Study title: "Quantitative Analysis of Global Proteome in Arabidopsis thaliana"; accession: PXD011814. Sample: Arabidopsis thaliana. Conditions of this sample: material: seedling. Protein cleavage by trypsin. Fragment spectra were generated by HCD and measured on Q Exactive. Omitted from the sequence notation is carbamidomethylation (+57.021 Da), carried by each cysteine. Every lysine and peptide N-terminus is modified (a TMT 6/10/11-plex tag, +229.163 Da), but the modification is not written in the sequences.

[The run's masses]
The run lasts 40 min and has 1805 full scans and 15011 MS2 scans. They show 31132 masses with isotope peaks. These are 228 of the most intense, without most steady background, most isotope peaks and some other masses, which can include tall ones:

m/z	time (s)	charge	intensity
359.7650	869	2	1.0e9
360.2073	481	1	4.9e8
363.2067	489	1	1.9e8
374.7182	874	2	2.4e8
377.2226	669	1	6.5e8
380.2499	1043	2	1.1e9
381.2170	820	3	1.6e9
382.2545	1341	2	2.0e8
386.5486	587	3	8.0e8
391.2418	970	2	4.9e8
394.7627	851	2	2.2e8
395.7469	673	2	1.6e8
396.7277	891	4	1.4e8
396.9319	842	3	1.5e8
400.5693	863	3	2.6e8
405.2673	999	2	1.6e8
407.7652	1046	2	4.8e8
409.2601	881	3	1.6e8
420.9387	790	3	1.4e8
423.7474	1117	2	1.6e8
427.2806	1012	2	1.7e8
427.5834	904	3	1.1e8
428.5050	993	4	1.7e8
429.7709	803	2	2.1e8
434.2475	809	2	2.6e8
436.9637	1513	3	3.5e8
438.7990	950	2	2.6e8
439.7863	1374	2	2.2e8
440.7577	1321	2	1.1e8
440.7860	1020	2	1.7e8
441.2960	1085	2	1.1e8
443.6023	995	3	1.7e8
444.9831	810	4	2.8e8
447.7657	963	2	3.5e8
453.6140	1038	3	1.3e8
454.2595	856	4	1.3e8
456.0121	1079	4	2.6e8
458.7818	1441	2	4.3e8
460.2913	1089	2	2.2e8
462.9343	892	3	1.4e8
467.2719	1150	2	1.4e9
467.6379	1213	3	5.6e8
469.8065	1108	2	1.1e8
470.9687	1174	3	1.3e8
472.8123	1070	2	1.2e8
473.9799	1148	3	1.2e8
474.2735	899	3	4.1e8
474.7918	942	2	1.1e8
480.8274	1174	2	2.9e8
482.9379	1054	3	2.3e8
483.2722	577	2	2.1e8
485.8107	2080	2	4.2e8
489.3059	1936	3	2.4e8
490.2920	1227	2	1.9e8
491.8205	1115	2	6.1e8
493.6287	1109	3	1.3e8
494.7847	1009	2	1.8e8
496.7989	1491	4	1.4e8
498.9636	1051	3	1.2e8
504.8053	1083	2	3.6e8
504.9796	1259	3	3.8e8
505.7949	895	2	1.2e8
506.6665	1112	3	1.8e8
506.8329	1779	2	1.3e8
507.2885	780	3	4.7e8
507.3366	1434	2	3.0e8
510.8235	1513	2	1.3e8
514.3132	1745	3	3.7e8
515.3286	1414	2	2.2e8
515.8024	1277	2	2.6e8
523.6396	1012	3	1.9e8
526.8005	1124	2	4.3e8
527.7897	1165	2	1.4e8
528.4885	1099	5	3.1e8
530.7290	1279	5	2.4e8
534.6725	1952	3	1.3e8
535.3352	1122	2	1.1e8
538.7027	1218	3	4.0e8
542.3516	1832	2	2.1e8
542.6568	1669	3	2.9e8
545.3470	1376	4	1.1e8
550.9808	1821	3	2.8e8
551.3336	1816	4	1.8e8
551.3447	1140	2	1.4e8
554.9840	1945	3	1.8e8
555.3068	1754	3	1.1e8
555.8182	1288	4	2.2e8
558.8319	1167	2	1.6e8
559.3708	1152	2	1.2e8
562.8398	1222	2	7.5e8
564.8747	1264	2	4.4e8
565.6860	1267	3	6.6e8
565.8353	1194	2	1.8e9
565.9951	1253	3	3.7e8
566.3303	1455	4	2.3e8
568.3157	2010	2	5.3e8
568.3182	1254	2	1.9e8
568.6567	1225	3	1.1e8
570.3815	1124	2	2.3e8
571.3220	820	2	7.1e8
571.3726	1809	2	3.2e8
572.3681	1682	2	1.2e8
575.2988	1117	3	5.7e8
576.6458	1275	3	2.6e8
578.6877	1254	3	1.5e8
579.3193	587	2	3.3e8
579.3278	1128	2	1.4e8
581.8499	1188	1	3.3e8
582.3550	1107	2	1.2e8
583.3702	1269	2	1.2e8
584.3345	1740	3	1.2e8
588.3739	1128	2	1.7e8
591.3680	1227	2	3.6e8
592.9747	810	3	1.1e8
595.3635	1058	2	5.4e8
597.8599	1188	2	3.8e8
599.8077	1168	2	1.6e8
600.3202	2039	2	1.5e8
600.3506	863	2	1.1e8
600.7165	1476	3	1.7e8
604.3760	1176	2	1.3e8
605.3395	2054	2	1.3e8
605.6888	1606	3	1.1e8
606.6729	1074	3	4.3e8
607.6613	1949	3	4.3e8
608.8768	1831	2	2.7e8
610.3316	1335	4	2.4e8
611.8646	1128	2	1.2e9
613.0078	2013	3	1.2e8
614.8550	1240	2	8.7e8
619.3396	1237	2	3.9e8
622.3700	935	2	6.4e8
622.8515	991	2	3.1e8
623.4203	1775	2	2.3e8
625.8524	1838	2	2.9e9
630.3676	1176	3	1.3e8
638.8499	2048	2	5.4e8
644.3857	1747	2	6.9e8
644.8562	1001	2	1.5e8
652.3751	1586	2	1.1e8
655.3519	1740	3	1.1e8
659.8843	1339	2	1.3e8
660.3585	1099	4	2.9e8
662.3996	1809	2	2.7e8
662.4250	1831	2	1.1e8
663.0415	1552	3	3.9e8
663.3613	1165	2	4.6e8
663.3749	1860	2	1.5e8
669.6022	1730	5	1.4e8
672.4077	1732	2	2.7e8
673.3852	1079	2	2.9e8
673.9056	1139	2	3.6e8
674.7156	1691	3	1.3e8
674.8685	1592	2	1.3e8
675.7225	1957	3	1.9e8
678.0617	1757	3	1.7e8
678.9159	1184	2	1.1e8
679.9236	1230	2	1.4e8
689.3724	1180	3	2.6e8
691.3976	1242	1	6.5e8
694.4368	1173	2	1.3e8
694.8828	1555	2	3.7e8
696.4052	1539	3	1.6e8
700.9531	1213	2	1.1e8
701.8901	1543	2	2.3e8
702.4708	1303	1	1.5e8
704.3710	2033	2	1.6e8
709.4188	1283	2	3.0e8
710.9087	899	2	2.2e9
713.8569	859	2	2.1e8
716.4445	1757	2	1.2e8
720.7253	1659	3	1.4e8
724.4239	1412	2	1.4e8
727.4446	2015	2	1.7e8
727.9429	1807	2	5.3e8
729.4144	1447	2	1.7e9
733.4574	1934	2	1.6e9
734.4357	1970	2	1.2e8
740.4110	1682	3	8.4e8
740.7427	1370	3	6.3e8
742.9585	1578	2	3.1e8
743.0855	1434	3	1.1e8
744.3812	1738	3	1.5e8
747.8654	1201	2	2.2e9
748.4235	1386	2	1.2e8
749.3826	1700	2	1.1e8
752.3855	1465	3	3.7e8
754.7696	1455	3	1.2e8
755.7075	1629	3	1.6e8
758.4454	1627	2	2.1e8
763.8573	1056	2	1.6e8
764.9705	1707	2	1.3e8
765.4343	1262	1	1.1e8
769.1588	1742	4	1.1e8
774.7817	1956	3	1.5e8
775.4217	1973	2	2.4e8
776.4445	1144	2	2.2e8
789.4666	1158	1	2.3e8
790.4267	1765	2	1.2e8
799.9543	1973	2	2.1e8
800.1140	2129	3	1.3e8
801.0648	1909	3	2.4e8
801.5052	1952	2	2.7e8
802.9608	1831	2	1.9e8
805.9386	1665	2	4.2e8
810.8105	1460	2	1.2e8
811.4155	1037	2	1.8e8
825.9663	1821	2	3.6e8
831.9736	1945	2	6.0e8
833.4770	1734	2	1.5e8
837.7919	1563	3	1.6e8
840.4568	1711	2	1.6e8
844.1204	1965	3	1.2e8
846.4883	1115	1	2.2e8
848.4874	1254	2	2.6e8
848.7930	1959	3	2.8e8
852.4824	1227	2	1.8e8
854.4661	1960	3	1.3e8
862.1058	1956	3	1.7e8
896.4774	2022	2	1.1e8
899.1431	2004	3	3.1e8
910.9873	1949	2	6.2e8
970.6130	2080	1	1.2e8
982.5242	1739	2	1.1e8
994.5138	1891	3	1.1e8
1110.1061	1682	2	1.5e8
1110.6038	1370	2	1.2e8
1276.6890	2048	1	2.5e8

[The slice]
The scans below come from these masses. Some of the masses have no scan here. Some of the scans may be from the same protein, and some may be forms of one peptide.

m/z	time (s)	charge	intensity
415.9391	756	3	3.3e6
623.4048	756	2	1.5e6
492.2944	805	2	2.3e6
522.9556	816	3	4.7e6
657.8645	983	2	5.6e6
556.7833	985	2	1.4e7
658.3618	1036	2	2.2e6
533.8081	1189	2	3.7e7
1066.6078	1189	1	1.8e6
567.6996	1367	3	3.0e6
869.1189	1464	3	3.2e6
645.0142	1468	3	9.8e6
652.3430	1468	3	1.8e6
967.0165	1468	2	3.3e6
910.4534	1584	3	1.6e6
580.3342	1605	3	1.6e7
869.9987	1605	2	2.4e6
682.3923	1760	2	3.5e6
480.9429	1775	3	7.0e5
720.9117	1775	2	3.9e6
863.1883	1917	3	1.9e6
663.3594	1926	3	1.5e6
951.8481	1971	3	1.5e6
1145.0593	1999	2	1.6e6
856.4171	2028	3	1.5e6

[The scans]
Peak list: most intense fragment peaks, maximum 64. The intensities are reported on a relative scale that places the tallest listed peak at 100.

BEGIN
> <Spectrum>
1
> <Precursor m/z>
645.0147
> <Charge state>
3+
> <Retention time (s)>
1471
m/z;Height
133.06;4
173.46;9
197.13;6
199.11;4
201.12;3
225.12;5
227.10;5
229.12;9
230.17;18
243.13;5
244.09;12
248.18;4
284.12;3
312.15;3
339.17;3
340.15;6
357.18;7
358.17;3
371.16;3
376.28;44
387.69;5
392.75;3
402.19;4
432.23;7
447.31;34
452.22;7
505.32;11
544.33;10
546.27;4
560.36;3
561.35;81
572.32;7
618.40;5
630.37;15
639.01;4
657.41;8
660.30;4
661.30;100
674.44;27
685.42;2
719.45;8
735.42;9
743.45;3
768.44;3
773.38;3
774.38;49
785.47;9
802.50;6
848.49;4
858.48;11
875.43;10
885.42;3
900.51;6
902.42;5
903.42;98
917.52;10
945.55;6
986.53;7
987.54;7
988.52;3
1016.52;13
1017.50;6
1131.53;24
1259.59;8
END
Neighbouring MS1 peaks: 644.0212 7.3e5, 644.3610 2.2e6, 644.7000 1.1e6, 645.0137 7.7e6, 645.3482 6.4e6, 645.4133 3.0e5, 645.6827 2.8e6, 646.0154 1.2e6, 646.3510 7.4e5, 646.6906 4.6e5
Candidate: SDGGDIELDQLNAK - secure
Protein: AT2G24420 protein (At2g24420, Q9ZQ26)
Marked peaks:
DI-CO internal	201.12
IE-H2O internal	225.12
DI internal	229.12
whole tag	230.17
IE internal	243.13
DQ internal	244.09
LDQ internal	357.18
y1	376.28
b2	432.23
y2	447.31
y3-NH3	544.33
b4	546.27
y3	561.35
prec-H2O 3+	639.01
y4-NH3	657.41
b5	661.30
y4	674.44
b6	774.38
y5-NH3	785.47
y5	802.50
a7	875.43
b7-H2O	885.42
b7	903.42
y6	917.52
b8	1016.52
b9	1131.53
b10	1259.59

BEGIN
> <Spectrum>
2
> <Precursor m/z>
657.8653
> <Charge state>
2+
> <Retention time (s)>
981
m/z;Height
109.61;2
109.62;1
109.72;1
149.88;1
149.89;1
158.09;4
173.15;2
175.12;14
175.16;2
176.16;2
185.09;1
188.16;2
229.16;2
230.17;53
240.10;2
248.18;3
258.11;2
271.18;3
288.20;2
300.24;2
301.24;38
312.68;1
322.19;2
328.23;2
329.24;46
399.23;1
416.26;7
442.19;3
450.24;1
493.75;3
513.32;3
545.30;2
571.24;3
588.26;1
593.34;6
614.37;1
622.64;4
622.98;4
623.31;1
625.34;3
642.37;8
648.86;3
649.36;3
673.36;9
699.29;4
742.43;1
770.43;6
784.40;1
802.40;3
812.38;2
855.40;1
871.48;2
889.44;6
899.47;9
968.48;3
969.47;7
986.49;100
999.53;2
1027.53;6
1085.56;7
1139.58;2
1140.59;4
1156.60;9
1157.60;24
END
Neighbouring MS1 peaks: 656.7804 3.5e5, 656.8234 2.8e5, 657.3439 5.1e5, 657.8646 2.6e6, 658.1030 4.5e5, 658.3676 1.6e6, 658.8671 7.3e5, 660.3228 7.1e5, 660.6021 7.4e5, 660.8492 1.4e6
Candidate: VPSEQEQLR - secure
Protein: Regulator of nonsense transcripts 1 homolog (UPF1, Q9FJR0)
Marked peaks:
y1-NH3	158.09
y1	175.12
PS internal	185.09
whole tag	230.17
EQ-H2O internal	240.10
EQ internal	258.11
y2-NH3	271.18
y2	288.20
a1	301.24
b1	329.24
y3-NH3	399.23
y3	416.26
PSEQ internal	442.19
y8 2+	493.75
b3	513.32
y4	545.30
PSEQE internal	571.24
a4	614.37
b4	642.37
prec-H2O 2+	648.86
prec-H2O 2+ isotope	649.36
y5	673.36
PSEQEQ internal	699.29
b5	770.43
y6-H2O	784.40
y6	802.40
a6	871.48
y7	889.44
b6	899.47
y8-H2O	968.48
y8-NH3	969.47
y8	986.49
a7	999.53
b7	1027.53

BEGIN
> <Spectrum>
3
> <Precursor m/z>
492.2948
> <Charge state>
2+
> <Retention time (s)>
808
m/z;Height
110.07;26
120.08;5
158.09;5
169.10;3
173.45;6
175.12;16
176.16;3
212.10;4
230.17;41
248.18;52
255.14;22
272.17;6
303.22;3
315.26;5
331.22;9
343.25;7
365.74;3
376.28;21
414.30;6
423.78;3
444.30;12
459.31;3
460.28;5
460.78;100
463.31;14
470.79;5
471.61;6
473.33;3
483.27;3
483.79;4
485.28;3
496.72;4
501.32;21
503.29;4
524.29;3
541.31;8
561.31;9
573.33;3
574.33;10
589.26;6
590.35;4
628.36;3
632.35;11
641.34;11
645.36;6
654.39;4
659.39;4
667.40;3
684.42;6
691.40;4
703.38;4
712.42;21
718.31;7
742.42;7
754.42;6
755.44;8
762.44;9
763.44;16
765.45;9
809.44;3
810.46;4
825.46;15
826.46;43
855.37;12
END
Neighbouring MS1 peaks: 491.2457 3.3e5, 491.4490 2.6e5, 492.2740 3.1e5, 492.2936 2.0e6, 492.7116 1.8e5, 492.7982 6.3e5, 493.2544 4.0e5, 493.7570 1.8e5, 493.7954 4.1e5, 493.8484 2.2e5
Candidate: LASPNPR - probable
Protein: GTP binding protein-like (HFLX, Q9FJM0)
Marked peaks:
y1-NH3	158.09
y1	175.12
whole tag	230.17
y2-NH3	255.14
y2	272.17
a1	315.26
b1	343.25
b2	414.30
a3	473.33
b3	501.32
y6	641.34
a5	684.42
b5	712.42

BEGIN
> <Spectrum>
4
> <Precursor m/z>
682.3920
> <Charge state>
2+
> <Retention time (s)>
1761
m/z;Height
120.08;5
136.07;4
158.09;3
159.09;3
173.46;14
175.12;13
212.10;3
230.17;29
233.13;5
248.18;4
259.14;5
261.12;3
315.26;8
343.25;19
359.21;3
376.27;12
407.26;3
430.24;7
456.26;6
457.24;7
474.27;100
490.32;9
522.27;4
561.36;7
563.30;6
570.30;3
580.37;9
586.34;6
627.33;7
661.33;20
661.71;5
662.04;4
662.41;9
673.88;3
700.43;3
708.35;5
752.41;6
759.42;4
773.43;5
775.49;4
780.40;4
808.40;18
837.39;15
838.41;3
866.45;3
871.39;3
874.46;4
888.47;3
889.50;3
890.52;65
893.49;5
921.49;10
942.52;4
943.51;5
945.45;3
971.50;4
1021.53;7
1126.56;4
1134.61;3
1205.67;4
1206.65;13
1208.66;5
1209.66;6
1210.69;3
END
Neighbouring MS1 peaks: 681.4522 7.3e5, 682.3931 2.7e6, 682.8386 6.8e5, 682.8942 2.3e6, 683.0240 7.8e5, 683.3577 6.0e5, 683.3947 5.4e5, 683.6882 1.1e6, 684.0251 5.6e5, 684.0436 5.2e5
Candidate: LFATLDPTTR - secure
Protein: GTP binding protein-like (HFLX, Q9FJM0)
Marked peaks:
imm F	120.08
y1-NH3	158.09
y1	175.12
whole tag	230.17
y2-NH3	259.14
a1	315.26
b1	343.25
y4-H2O	456.26
y4-NH3	457.24
y4	474.27
b2	490.32
b3	561.36
b4	662.41
prec-NH3 2+	673.88
b5	775.49
y8	874.46
b6	890.52
y9	1021.53
Apparently also in the isolation window: TNTDFLPYNGDGFK (3+), giving y1 376.27, y3 580.37, b4 661.33, y5 752.41, b5 808.40, y6 866.45, b6 921.49, y8 1126.56

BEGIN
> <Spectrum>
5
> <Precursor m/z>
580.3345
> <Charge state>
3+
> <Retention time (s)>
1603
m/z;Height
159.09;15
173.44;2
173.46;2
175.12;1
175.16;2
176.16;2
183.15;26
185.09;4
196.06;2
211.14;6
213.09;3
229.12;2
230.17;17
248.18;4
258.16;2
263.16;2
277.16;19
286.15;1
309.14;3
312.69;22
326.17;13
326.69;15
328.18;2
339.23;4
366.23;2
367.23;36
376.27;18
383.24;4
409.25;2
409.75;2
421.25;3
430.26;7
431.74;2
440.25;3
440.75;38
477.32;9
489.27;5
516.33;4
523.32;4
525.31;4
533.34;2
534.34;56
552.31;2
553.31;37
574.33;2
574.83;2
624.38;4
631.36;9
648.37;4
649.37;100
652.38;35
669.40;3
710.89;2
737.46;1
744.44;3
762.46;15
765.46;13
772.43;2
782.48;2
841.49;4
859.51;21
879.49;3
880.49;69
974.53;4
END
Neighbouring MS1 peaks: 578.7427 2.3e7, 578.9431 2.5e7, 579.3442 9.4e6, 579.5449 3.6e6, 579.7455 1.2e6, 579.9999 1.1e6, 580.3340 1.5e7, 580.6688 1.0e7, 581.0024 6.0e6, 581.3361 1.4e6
Candidate: HWVLDPIDGTK - secure
Protein: 3'(2'),5'-bisphosphate nucleotidase 1 (SAL1, Q42546)
Marked peaks:
imm W	159.09
PI-CO internal	183.15
DP-CO internal	185.09
PI internal	211.14
DP internal	213.09
LD internal	229.12
whole tag	230.17
WV-CO internal	258.16
b2 2+	277.16
WV internal	286.15
LDP internal	326.17
b3 2+	326.69
VLD internal	328.18
a1	339.23
b1	367.23
y1	376.27
b4 2+	383.24
y6-H2O 2+	421.25
y6 2+	430.26
b5-H2O 2+	431.74
b5 2+	440.75
y2	477.32
b6 2+	489.27
y3-H2O	516.33
a2	525.31
y3	534.34
b2	553.31
prec-H2O 3+	574.33
a3	624.38
y4-H2O	631.36
y4	649.37
b3	652.38
a4	737.46
y5-H2O	744.44
y5	762.46
b4	765.46
y6-H2O	841.49
y6	859.51
b5	880.49
y7	974.53

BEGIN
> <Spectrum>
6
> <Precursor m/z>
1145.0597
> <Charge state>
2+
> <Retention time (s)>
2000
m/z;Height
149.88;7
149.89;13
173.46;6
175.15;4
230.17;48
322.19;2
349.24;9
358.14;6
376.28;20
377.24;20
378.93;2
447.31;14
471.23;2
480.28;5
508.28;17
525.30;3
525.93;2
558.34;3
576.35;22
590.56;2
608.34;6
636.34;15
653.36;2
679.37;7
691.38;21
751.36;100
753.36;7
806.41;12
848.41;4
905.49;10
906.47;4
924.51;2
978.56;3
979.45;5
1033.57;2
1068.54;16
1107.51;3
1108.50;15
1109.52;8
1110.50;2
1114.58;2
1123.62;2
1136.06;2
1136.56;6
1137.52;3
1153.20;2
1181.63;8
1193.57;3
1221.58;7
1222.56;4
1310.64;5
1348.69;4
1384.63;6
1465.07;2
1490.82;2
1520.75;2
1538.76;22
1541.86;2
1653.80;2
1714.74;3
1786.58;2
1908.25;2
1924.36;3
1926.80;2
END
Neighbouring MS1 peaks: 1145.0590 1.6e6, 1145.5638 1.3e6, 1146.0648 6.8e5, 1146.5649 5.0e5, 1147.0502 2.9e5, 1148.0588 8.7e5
Candidate: FMQDPMEIYVDDEAK - secure
Protein: DEAD-box ATP-dependent RNA helicase 56 (RH56, Q9LFN6)
Marked peaks:
whole tag	230.17
a1	349.24
PME internal	358.14
y1	376.28
b1	377.24
y2	447.31
a2	480.28
b2	508.28
y3-H2O	558.34
y3	576.35
a3	608.34
b3	636.34
y4	691.38
b4	751.36
y5	806.41
b5	848.41
y6	905.49
b6	979.45
y7	1068.54
b7	1108.50
prec-H2O 2+	1136.06
prec-NH3 2+	1136.56
y8	1181.63
b8	1221.58
y9	1310.64
b9	1384.63
y11-H2O	1520.75
y11	1538.76
y12	1653.80

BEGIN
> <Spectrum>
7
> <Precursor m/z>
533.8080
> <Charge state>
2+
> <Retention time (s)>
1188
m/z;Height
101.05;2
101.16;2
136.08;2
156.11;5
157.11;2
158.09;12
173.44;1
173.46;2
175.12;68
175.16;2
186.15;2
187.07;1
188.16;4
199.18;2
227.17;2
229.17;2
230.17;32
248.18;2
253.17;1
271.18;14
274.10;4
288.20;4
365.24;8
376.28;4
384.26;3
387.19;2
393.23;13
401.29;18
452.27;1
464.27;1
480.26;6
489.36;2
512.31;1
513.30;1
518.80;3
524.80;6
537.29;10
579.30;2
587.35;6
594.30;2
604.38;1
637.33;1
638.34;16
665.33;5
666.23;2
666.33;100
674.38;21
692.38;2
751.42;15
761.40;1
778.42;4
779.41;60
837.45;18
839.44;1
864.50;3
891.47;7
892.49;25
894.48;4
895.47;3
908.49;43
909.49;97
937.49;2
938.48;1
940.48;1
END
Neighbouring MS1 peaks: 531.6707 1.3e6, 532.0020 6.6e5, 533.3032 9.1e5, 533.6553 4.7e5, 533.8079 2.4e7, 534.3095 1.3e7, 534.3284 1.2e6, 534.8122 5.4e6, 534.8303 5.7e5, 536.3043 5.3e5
Candidate: YSGEILR - secure
Protein: Heme oxygenase 1, chloroplastic (HO1, O48782)
Marked peaks:
imm Y	136.08
y1-H2O	157.11
y1-NH3	158.09
y1	175.12
GE internal	187.07
IL-CO internal	199.18
IL internal	227.17
whole tag	230.17
y2-NH3	271.18
SGE internal	274.10
y2	288.20
a1	365.24
y3-NH3	384.26
SGEI internal	387.19
b1	393.23
y3	401.29
a2	452.27
b2	480.26
prec-H2O 2+	524.80
b3	537.29
y5	587.35
a4	638.34
b4	666.33
y6	674.38
a5	751.42
b5-H2O	761.40
b5	779.41

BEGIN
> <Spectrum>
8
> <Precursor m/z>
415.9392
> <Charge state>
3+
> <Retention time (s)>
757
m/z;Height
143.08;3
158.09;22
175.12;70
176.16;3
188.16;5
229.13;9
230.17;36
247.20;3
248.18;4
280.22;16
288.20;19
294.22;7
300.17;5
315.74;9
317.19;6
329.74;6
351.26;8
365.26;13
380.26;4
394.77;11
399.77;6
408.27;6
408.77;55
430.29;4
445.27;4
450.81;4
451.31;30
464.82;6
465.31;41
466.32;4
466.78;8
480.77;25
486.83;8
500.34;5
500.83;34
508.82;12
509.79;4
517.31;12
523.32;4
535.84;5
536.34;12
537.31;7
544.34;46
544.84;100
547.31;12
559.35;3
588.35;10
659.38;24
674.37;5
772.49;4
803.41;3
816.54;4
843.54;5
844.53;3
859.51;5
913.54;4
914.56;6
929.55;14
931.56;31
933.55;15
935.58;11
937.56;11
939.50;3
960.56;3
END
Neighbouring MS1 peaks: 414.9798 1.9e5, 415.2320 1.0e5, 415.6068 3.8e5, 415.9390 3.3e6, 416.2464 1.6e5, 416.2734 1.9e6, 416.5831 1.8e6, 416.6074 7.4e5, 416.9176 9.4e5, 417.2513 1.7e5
Candidate: KAASLAAR - secure
Protein: 3'(2'),5'-bisphosphate nucleotidase 1 (SAL1, Q42546)
Marked peaks:
y1-NH3	158.09
y1	175.12
y2-NH3	229.13
whole tag	230.17
b1 2+	294.22
y3-NH3	300.17
y3	317.19
b2 2+	329.74
b3 2+	365.26
b4-H2O 2+	399.77
b4 2+	408.77
b5 2+	465.31
b6 2+	500.83
y5	517.31
y6	588.35
y7	659.38
b4	816.54

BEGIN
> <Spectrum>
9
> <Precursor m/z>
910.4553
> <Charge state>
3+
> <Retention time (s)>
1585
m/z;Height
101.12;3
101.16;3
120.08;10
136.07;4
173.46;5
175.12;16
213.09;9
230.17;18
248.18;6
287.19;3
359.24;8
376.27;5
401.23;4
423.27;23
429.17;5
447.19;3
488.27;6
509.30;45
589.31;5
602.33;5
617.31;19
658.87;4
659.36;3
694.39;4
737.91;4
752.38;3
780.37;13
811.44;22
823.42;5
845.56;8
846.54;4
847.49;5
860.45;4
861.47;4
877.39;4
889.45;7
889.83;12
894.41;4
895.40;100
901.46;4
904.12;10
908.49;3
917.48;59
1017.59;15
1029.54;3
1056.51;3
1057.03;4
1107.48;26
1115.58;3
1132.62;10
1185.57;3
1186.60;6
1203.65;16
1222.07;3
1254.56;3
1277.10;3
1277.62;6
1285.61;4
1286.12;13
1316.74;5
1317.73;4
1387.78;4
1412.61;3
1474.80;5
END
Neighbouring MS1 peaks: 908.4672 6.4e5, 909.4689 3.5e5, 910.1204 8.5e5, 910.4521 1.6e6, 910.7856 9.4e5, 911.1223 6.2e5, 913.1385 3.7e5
Candidate: GNSEYDPDFSAIADGDKEALR as its M+1 isotope - secure
Protein: Zinc finger CCCH domain-containing protein 17 (At2g02160, Q9ZUM0)
Marked peaks:
imm F	120.08
imm Y	136.07
y1	175.12
DP internal	213.09
whole tag	230.17
b1	287.19
y3	359.24
b2	401.23
y5 2+	423.27
PDFS internal	447.19
b3	488.27
y7 2+	509.30
a4	589.31
y9 2+	602.33
b4	617.31
y10 2+	658.87
GDKE internal	659.36
y11 2+	694.39
y12 2+	737.91
a5	752.38
b5	780.37
y13 2+	811.44
b6-H2O	877.39
b6	895.40
prec-H2O 3+	904.12
y15-H2O 2+	908.49
y15 2+	917.48
y7	1017.59
b8	1107.48
y8-NH3	1115.58
y8	1132.62
b18 2+	1185.57
y9	1203.65
b9	1254.56
b20 2+	1277.62
y10	1316.74
y11	1387.78
b11	1412.61
y12	1474.80

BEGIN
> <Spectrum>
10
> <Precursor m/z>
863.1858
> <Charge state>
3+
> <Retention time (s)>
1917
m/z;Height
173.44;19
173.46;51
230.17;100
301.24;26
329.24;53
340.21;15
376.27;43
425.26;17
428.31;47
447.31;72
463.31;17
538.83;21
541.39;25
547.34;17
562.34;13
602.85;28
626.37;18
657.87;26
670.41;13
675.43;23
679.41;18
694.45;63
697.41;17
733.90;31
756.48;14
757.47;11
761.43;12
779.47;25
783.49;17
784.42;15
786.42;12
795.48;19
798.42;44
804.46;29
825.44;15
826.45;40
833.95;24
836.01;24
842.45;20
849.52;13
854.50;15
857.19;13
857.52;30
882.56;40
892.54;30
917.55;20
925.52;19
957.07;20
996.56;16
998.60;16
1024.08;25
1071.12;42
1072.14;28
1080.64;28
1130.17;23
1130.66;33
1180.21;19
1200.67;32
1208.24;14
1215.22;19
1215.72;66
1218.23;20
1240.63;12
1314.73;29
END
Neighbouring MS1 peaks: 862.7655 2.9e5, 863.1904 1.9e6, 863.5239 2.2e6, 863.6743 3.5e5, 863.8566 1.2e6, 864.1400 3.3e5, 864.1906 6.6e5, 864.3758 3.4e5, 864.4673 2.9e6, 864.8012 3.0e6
Candidate: VVITNLESDKLIELDAK - secure
Protein: Glutamine--tRNA ligase, cytoplasmic (OVA9, Q8W4F3)
Marked peaks:
whole tag	230.17
a1	301.24
b1	329.24
y1	376.27
b2	428.31
y2	447.31
b3	541.39
y3	562.34
y4	675.43
y8 2+	694.45
b5	756.48
b10 2+	779.47
y10 2+	795.48
y5	804.46
b11 2+	836.01
prec-H2O 3+	857.19
prec-NH3 3+	857.52
b12 2+	892.54
y6	917.55
b13 2+	957.07
b7	998.60
y14 2+	1024.08
b15 2+	1071.12
y15 2+	1080.64
y16 2+	1130.17
b9	1200.67

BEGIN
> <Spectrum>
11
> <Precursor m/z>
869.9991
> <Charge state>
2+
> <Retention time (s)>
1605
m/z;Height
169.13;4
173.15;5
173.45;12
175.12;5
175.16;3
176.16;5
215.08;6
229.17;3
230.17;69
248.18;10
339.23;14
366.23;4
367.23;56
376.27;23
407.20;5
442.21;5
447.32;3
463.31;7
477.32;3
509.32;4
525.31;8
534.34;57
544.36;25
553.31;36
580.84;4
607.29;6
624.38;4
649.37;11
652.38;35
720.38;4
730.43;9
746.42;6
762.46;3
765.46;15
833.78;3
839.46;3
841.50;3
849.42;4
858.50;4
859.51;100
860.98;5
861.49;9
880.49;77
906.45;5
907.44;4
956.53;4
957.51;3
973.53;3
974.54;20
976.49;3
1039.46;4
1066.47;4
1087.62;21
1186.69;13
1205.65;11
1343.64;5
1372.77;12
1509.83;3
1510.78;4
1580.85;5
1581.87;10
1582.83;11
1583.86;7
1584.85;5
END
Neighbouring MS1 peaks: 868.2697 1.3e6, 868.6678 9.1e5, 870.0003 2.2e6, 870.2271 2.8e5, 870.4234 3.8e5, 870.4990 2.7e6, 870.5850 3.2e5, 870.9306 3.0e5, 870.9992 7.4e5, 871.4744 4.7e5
Same neutral mass as scan 5, at another charge and at about the same time. Shared peaks include scan 5's b5, y1, y2, y3, y4, y5, y6 and y7.
Candidate: HWVLDPIDGTK - secure
Protein: 3'(2'),5'-bisphosphate nucleotidase 1 (SAL1, Q42546)
Marked peaks:
whole tag	230.17
a1	339.23
b1	367.23
y1	376.27
y2	477.32
a2	525.31
y3	534.34
b2	553.31
a3	624.38
y4	649.37
b3	652.38
y5	762.46
b4	765.46
y6-H2O	841.50
y6	859.51
prec-NH3 2+	861.49
b5	880.49
y7-H2O	956.53
y7-NH3	957.51
y7	974.54
y8	1087.62
y9	1186.69
b8	1205.65
y10	1372.77

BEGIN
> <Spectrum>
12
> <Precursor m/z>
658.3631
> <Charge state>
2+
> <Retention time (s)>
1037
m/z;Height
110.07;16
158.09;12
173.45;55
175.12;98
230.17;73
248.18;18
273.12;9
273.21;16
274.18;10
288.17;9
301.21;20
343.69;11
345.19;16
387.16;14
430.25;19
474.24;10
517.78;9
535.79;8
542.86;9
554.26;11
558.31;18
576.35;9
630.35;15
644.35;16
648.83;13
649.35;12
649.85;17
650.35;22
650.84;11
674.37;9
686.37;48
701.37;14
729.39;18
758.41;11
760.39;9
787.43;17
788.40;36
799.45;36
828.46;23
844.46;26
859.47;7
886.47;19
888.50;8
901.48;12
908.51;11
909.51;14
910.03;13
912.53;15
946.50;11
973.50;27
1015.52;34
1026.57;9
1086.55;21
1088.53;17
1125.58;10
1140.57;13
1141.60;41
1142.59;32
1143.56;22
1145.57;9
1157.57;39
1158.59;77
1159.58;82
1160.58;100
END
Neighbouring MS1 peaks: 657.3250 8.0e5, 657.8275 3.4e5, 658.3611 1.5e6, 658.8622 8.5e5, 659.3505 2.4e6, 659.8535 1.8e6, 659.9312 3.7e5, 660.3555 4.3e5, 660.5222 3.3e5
Candidate: AEQQLINDR - secure
Protein: Aspartate aminotransferase 3, chloroplastic (ASP3, P46644)
Marked peaks:
y1-NH3	158.09
y1	175.12
whole tag	230.17
y2-NH3	273.12
a1	273.21
b1	301.21
y3-NH3	387.16
b2	430.25
b3	558.31
y5	630.35
prec-H2O 2+	649.35
prec-NH3 2+	649.85
prec-NH3 2+ isotope	650.35
b4	686.37
y6	758.41
b5	799.45
y7	886.47
b6	912.53
y8	1015.52
b7	1026.57
b8	1141.60

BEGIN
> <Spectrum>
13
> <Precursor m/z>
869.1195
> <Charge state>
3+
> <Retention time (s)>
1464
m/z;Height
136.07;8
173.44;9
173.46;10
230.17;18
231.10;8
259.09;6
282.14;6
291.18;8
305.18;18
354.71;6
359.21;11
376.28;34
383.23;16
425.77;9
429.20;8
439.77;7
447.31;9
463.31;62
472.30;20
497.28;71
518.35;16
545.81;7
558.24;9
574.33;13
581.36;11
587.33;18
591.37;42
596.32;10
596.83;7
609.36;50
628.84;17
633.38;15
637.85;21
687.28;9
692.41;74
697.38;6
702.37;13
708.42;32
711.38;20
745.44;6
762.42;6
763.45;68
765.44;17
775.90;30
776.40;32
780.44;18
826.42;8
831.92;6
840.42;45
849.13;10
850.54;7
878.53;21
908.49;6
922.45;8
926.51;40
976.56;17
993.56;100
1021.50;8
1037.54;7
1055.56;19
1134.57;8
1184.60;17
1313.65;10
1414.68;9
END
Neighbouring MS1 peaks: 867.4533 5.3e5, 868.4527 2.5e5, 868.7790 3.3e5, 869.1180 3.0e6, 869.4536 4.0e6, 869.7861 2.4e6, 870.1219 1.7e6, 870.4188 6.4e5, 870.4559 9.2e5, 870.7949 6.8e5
Candidate: ELHVGLDPTTEEEYATQSK - secure
Protein: Acylamino-acid-releasing enzyme (AARE, Q84LM4)
Marked peaks:
imm Y	136.07
whole tag	230.17
TE internal	231.10
EE internal	259.09
b3 2+	305.18
b4 2+	354.71
b1	359.21
y1	376.28
b5 2+	383.23
PTTE internal	429.20
b6 2+	439.77
y2	463.31
b2	472.30
b7 2+	497.28
b8 2+	545.81
y3-NH3	574.33
a3	581.36
b9-H2O 2+	587.33
y3	591.37
b3	609.36
b10-H2O 2+	637.85
PTTEEE internal	687.28
y4	692.41
b11-H2O 2+	702.37
b4	708.42
b11 2+	711.38
y5-H2O	745.44
y5	763.45
b5	765.44
b12 2+	775.90
b12 2+ isotope	776.40
b13 2+	840.42
a6	850.54
b6	878.53
y6	926.51
b7	993.56
y7-H2O	1037.54
y7	1055.56
y8	1184.60
y9	1313.65
y10	1414.68

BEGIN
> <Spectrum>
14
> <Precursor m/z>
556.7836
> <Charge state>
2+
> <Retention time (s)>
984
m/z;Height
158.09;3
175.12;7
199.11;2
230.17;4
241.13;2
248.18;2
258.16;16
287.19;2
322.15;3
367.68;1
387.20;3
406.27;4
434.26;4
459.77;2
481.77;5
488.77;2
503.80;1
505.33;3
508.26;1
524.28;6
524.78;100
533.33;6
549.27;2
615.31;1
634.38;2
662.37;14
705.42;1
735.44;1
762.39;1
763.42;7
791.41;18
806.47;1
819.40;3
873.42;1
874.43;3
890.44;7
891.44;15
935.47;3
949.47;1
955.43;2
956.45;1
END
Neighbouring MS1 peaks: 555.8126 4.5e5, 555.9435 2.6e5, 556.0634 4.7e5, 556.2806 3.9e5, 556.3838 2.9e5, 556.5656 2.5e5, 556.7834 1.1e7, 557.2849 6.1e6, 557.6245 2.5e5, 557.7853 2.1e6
Candidate: GFVEEM[Oxidation]R - secure
Protein: Heme oxygenase 1, chloroplastic (HO1, O48782) (or a close relative)
Marked peaks:
y1-NH3	158.09
y1	175.12
whole tag	230.17
y2-CH4SO	258.16
b1	287.19
y2	322.15
y3-CH4SO	387.20
a2	406.27
b2	434.26
a3	505.33
prec-CH4SO 2+	524.78
b3	533.33
a4	634.38
b4	662.37
a5	763.42
b5	791.41

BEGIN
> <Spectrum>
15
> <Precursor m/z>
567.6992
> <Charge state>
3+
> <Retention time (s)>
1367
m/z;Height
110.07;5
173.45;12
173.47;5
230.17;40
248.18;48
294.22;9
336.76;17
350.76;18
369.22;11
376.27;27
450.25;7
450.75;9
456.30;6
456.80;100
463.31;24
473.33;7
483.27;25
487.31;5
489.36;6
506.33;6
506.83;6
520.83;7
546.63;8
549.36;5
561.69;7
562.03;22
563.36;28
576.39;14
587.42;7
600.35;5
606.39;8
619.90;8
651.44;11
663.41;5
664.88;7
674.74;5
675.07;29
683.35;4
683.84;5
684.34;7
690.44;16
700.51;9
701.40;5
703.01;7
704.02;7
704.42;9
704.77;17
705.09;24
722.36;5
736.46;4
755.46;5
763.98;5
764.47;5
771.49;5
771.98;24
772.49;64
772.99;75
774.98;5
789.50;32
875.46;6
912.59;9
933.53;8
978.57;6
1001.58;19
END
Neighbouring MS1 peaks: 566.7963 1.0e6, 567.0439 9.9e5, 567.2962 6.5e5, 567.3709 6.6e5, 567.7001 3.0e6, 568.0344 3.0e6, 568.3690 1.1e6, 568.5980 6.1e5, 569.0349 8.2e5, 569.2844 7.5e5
Candidate: KLPDVNLSK - secure
Protein: Zinc finger CCCH domain-containing protein 17 (At2g02160, Q9ZUM0)
Marked peaks:
whole tag	230.17
b1 2+	294.22
b2 2+	350.76
y1	376.27
b4 2+	456.80
y2	463.31
b5 2+	506.33
b5 2+ isotope	506.83
prec-H2O 3+	561.69
prec-NH3 3+	562.03
b6 2+	563.36
y3	576.39
b1	587.42
b7 2+	619.90
b8 2+	663.41
y4	690.44
b2	700.51
y5-H2O	771.49
y5	789.50
b4	912.59
y7	1001.58

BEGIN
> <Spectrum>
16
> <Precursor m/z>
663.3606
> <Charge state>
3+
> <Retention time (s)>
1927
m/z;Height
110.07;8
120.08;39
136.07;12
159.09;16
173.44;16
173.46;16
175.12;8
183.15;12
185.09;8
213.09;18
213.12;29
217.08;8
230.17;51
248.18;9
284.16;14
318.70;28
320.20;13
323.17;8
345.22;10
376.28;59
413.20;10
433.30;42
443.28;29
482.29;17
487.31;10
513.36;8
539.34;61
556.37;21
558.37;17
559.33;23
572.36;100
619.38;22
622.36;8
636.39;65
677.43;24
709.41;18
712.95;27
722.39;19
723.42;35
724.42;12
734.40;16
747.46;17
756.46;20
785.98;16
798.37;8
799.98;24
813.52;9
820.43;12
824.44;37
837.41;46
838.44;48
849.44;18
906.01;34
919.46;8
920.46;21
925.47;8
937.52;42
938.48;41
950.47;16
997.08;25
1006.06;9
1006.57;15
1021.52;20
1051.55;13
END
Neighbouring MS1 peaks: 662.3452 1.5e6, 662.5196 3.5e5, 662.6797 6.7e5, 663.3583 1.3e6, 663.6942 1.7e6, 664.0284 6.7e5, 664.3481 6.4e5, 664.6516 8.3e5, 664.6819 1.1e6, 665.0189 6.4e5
Candidate: LTDYDTLLDNIHGLR - secure
Protein: Inorganic pyrophosphatase TTM1 (TTM1, Q9C9B9)
Marked peaks:
imm H	110.07
imm Y	136.07
y1	175.12
whole tag	230.17
y3	345.22
y4	482.29
b3	559.33
y6	709.41
b4	722.39
y7	824.44
b5	837.41
b6-H2O	920.46
y8	937.52
b6	938.48
b7	1051.55

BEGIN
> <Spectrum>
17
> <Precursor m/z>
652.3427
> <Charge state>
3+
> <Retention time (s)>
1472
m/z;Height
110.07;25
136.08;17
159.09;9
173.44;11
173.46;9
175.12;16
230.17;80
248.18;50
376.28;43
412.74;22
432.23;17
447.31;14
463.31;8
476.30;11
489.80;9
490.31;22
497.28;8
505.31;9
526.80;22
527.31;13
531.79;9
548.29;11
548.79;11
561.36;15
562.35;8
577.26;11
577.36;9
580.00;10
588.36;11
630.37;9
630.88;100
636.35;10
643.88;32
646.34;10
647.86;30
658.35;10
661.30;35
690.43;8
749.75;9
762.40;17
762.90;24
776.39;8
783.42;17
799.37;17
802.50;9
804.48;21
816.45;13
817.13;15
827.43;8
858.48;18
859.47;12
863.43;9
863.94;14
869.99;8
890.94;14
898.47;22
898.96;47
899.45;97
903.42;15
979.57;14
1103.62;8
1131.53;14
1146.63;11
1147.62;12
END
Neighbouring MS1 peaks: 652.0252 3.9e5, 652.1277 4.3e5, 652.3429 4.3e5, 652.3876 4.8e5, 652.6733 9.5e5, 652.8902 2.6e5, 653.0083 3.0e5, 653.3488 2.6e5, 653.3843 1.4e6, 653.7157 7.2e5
Against scan 1, the neutral mass is about 21.98 Da heavier. The peaks in common include scan 1's b2, b5, b7, y1, y2, y3 and y5.
Candidate: SDGGDIELDQLNAK with a sodium ion in place of a proton (+21.982 Da); the site is not settled - probable
Protein: AT2G24420 protein (At2g24420, Q9ZQ26)
Marked peaks:
whole tag	230.17
y1	376.28
b2	432.23
y2	447.31
y7 2+	526.80
y3	561.36
prec-H2O 3+	646.34
y9 2+	647.86
b5	661.30
y12 2+	762.40
y12 2+ isotope	762.90
y5	802.50
b7	903.42

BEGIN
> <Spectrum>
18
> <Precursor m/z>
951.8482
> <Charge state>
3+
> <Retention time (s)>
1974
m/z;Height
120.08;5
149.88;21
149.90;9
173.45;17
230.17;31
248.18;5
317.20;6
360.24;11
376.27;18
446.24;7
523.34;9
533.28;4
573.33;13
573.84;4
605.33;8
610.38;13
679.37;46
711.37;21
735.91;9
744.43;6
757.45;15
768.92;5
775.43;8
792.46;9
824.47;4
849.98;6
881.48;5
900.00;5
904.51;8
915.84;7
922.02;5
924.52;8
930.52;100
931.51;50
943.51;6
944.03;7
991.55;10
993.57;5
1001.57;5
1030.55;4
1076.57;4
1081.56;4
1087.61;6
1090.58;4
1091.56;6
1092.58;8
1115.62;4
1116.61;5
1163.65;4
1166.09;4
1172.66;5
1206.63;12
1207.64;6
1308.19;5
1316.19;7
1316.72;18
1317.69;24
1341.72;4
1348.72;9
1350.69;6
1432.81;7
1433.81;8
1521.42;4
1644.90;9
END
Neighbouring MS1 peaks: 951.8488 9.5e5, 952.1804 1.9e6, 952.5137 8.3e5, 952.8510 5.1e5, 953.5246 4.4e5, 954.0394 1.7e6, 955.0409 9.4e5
Candidate: SESM[Oxidation]ATKPDLLNTSFFSFK - secure
Protein: Dolichyl-diphosphooligosaccharide--protein glycosyltransferase subunit STT3B (STT3B, Q9FX21)
Marked peaks:
imm F	120.08
whole tag	230.17
b1	317.20
y1	376.27
b2	446.24
y2	523.34
b3	533.28
b7 2+	605.33
y3	610.38
b9 2+	711.37
y4	757.45
b11 2+	824.47
b12 2+	881.48
y5	904.51
prec-CH4SO 3+	930.52
y6	991.55
y13 2+	1001.57
y15 2+	1087.61
y7	1092.58
b17 2+	1166.09
y8	1206.63
y10	1432.81
y10 isotope	1433.81
y12	1644.90

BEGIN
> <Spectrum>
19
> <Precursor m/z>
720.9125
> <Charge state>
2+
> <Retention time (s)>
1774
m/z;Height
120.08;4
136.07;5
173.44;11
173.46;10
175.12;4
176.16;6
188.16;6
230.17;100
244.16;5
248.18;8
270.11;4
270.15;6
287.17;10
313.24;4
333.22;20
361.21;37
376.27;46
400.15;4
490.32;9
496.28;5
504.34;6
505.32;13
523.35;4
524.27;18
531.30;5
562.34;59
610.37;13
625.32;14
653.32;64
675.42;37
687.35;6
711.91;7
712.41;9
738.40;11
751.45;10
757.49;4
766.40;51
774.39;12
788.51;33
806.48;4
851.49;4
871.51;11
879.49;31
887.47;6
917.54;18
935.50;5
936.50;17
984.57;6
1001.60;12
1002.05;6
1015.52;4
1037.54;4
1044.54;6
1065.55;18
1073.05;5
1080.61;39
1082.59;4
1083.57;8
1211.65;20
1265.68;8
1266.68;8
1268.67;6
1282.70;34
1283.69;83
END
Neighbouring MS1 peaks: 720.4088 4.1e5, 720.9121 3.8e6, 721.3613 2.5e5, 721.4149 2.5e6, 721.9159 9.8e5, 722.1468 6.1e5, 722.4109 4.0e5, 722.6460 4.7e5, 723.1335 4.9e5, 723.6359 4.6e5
Candidate: MYELLGEK - secure
Protein: Glutamine--tRNA ligase, cytoplasmic (OVA9, Q8W4F3)
Marked peaks:
imm Y	136.07
whole tag	230.17
a1	333.22
b1	361.21
y1	376.27
a2	496.28
y2	505.32
b2	524.27
y3	562.34
a3	625.32
b3	653.32
y4	675.42
prec-H2O 2+	711.91
prec-H2O 2+ isotope	712.41
a4	738.40
b4	766.40
y5	788.51
a5	851.49
b5	879.49
y6	917.54
b6	936.50
b7	1065.55
y7	1080.61

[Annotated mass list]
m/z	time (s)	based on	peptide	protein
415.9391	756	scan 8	KAASLAAR	SAL1
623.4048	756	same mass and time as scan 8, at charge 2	KAASLAAR	SAL1
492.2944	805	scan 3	LASPNPR	HFLX
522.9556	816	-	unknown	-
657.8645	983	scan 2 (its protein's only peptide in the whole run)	VPSEQEQLR	UPF1 (rests on one peptide)
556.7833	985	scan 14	GFVEEM[Oxidation]R	HO1 (or a close relative)
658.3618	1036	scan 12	AEQQLINDR	ASP3
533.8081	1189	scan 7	YSGEILR	HO1
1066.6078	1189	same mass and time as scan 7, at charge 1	YSGEILR	HO1
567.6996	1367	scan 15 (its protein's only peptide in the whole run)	KLPDVNLSK	At2g02160 (rests on one peptide)
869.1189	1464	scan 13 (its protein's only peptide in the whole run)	ELHVGLDPTTEEEYATQSK	AARE (rests on one peptide)
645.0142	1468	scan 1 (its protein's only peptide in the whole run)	SDGGDIELDQLNAK	AT2G24420 protein (Q9ZQ26) (rests on one peptide)
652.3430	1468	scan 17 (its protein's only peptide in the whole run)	SDGGDIELDQLNAK and a sodium ion in place of a proton (+21.982 Da), position not fixed by the fragments	AT2G24420 protein (Q9ZQ26) (rests on one peptide)
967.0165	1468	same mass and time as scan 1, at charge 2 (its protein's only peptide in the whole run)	SDGGDIELDQLNAK	AT2G24420 protein (Q9ZQ26) (rests on one peptide)
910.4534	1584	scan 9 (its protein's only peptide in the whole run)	GNSEYDPDFSAIADGDKEALR as its M+1 isotope	At2g02160 (rests on one peptide)
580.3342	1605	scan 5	HWVLDPIDGTK	SAL1
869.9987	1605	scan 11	HWVLDPIDGTK	SAL1
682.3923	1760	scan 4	LFATLDPTTR	HFLX
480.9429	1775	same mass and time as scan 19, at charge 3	MYELLGEK	OVA9
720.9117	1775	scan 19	MYELLGEK	OVA9
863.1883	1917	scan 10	VVITNLESDKLIELDAK	OVA9
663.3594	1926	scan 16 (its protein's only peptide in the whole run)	LTDYDTLLDNIHGLR	TTM1 (rests on one peptide)
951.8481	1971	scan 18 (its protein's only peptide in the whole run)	SESM[Oxidation]ATKPDLLNTSFFSFK	STT3B (rests on one peptide)
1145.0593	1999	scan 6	FMQDPMEIYVDDEAK	RH56
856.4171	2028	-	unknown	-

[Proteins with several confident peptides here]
- Scans 3 and 4: 2 peptides of GTP binding protein-like (HFLX, Q9FJM0). These scans cover residues 160-166 and 340-349 of its 540 residues.
- Scans 5, 8 and 11: 2 peptides of 3'(2'),5'-bisphosphate nucleotidase 1 (SAL1, Q42546). These scans cover residues 12-19 and 130-140 of its 353 residues.
- Scans 7 and 14: 2 peptides of Heme oxygenase 1, chloroplastic (HO1, O48782). These scans cover residues 73-79 and 272-278 of its 282 residues. 1 of the peptides could also come from a close relative.
- Scans 9 and 15: 2 peptides of Zinc finger CCCH domain-containing protein 17 (At2g02160, Q9ZUM0). These scans cover residues 174-182 and 297-317 of its 669 residues.
- Scans 10 and 19: 2 peptides of Glutamine--tRNA ligase, cytoplasmic (OVA9, Q8W4F3). These scans cover residues 178-185 and 590-606 of its 795 residues.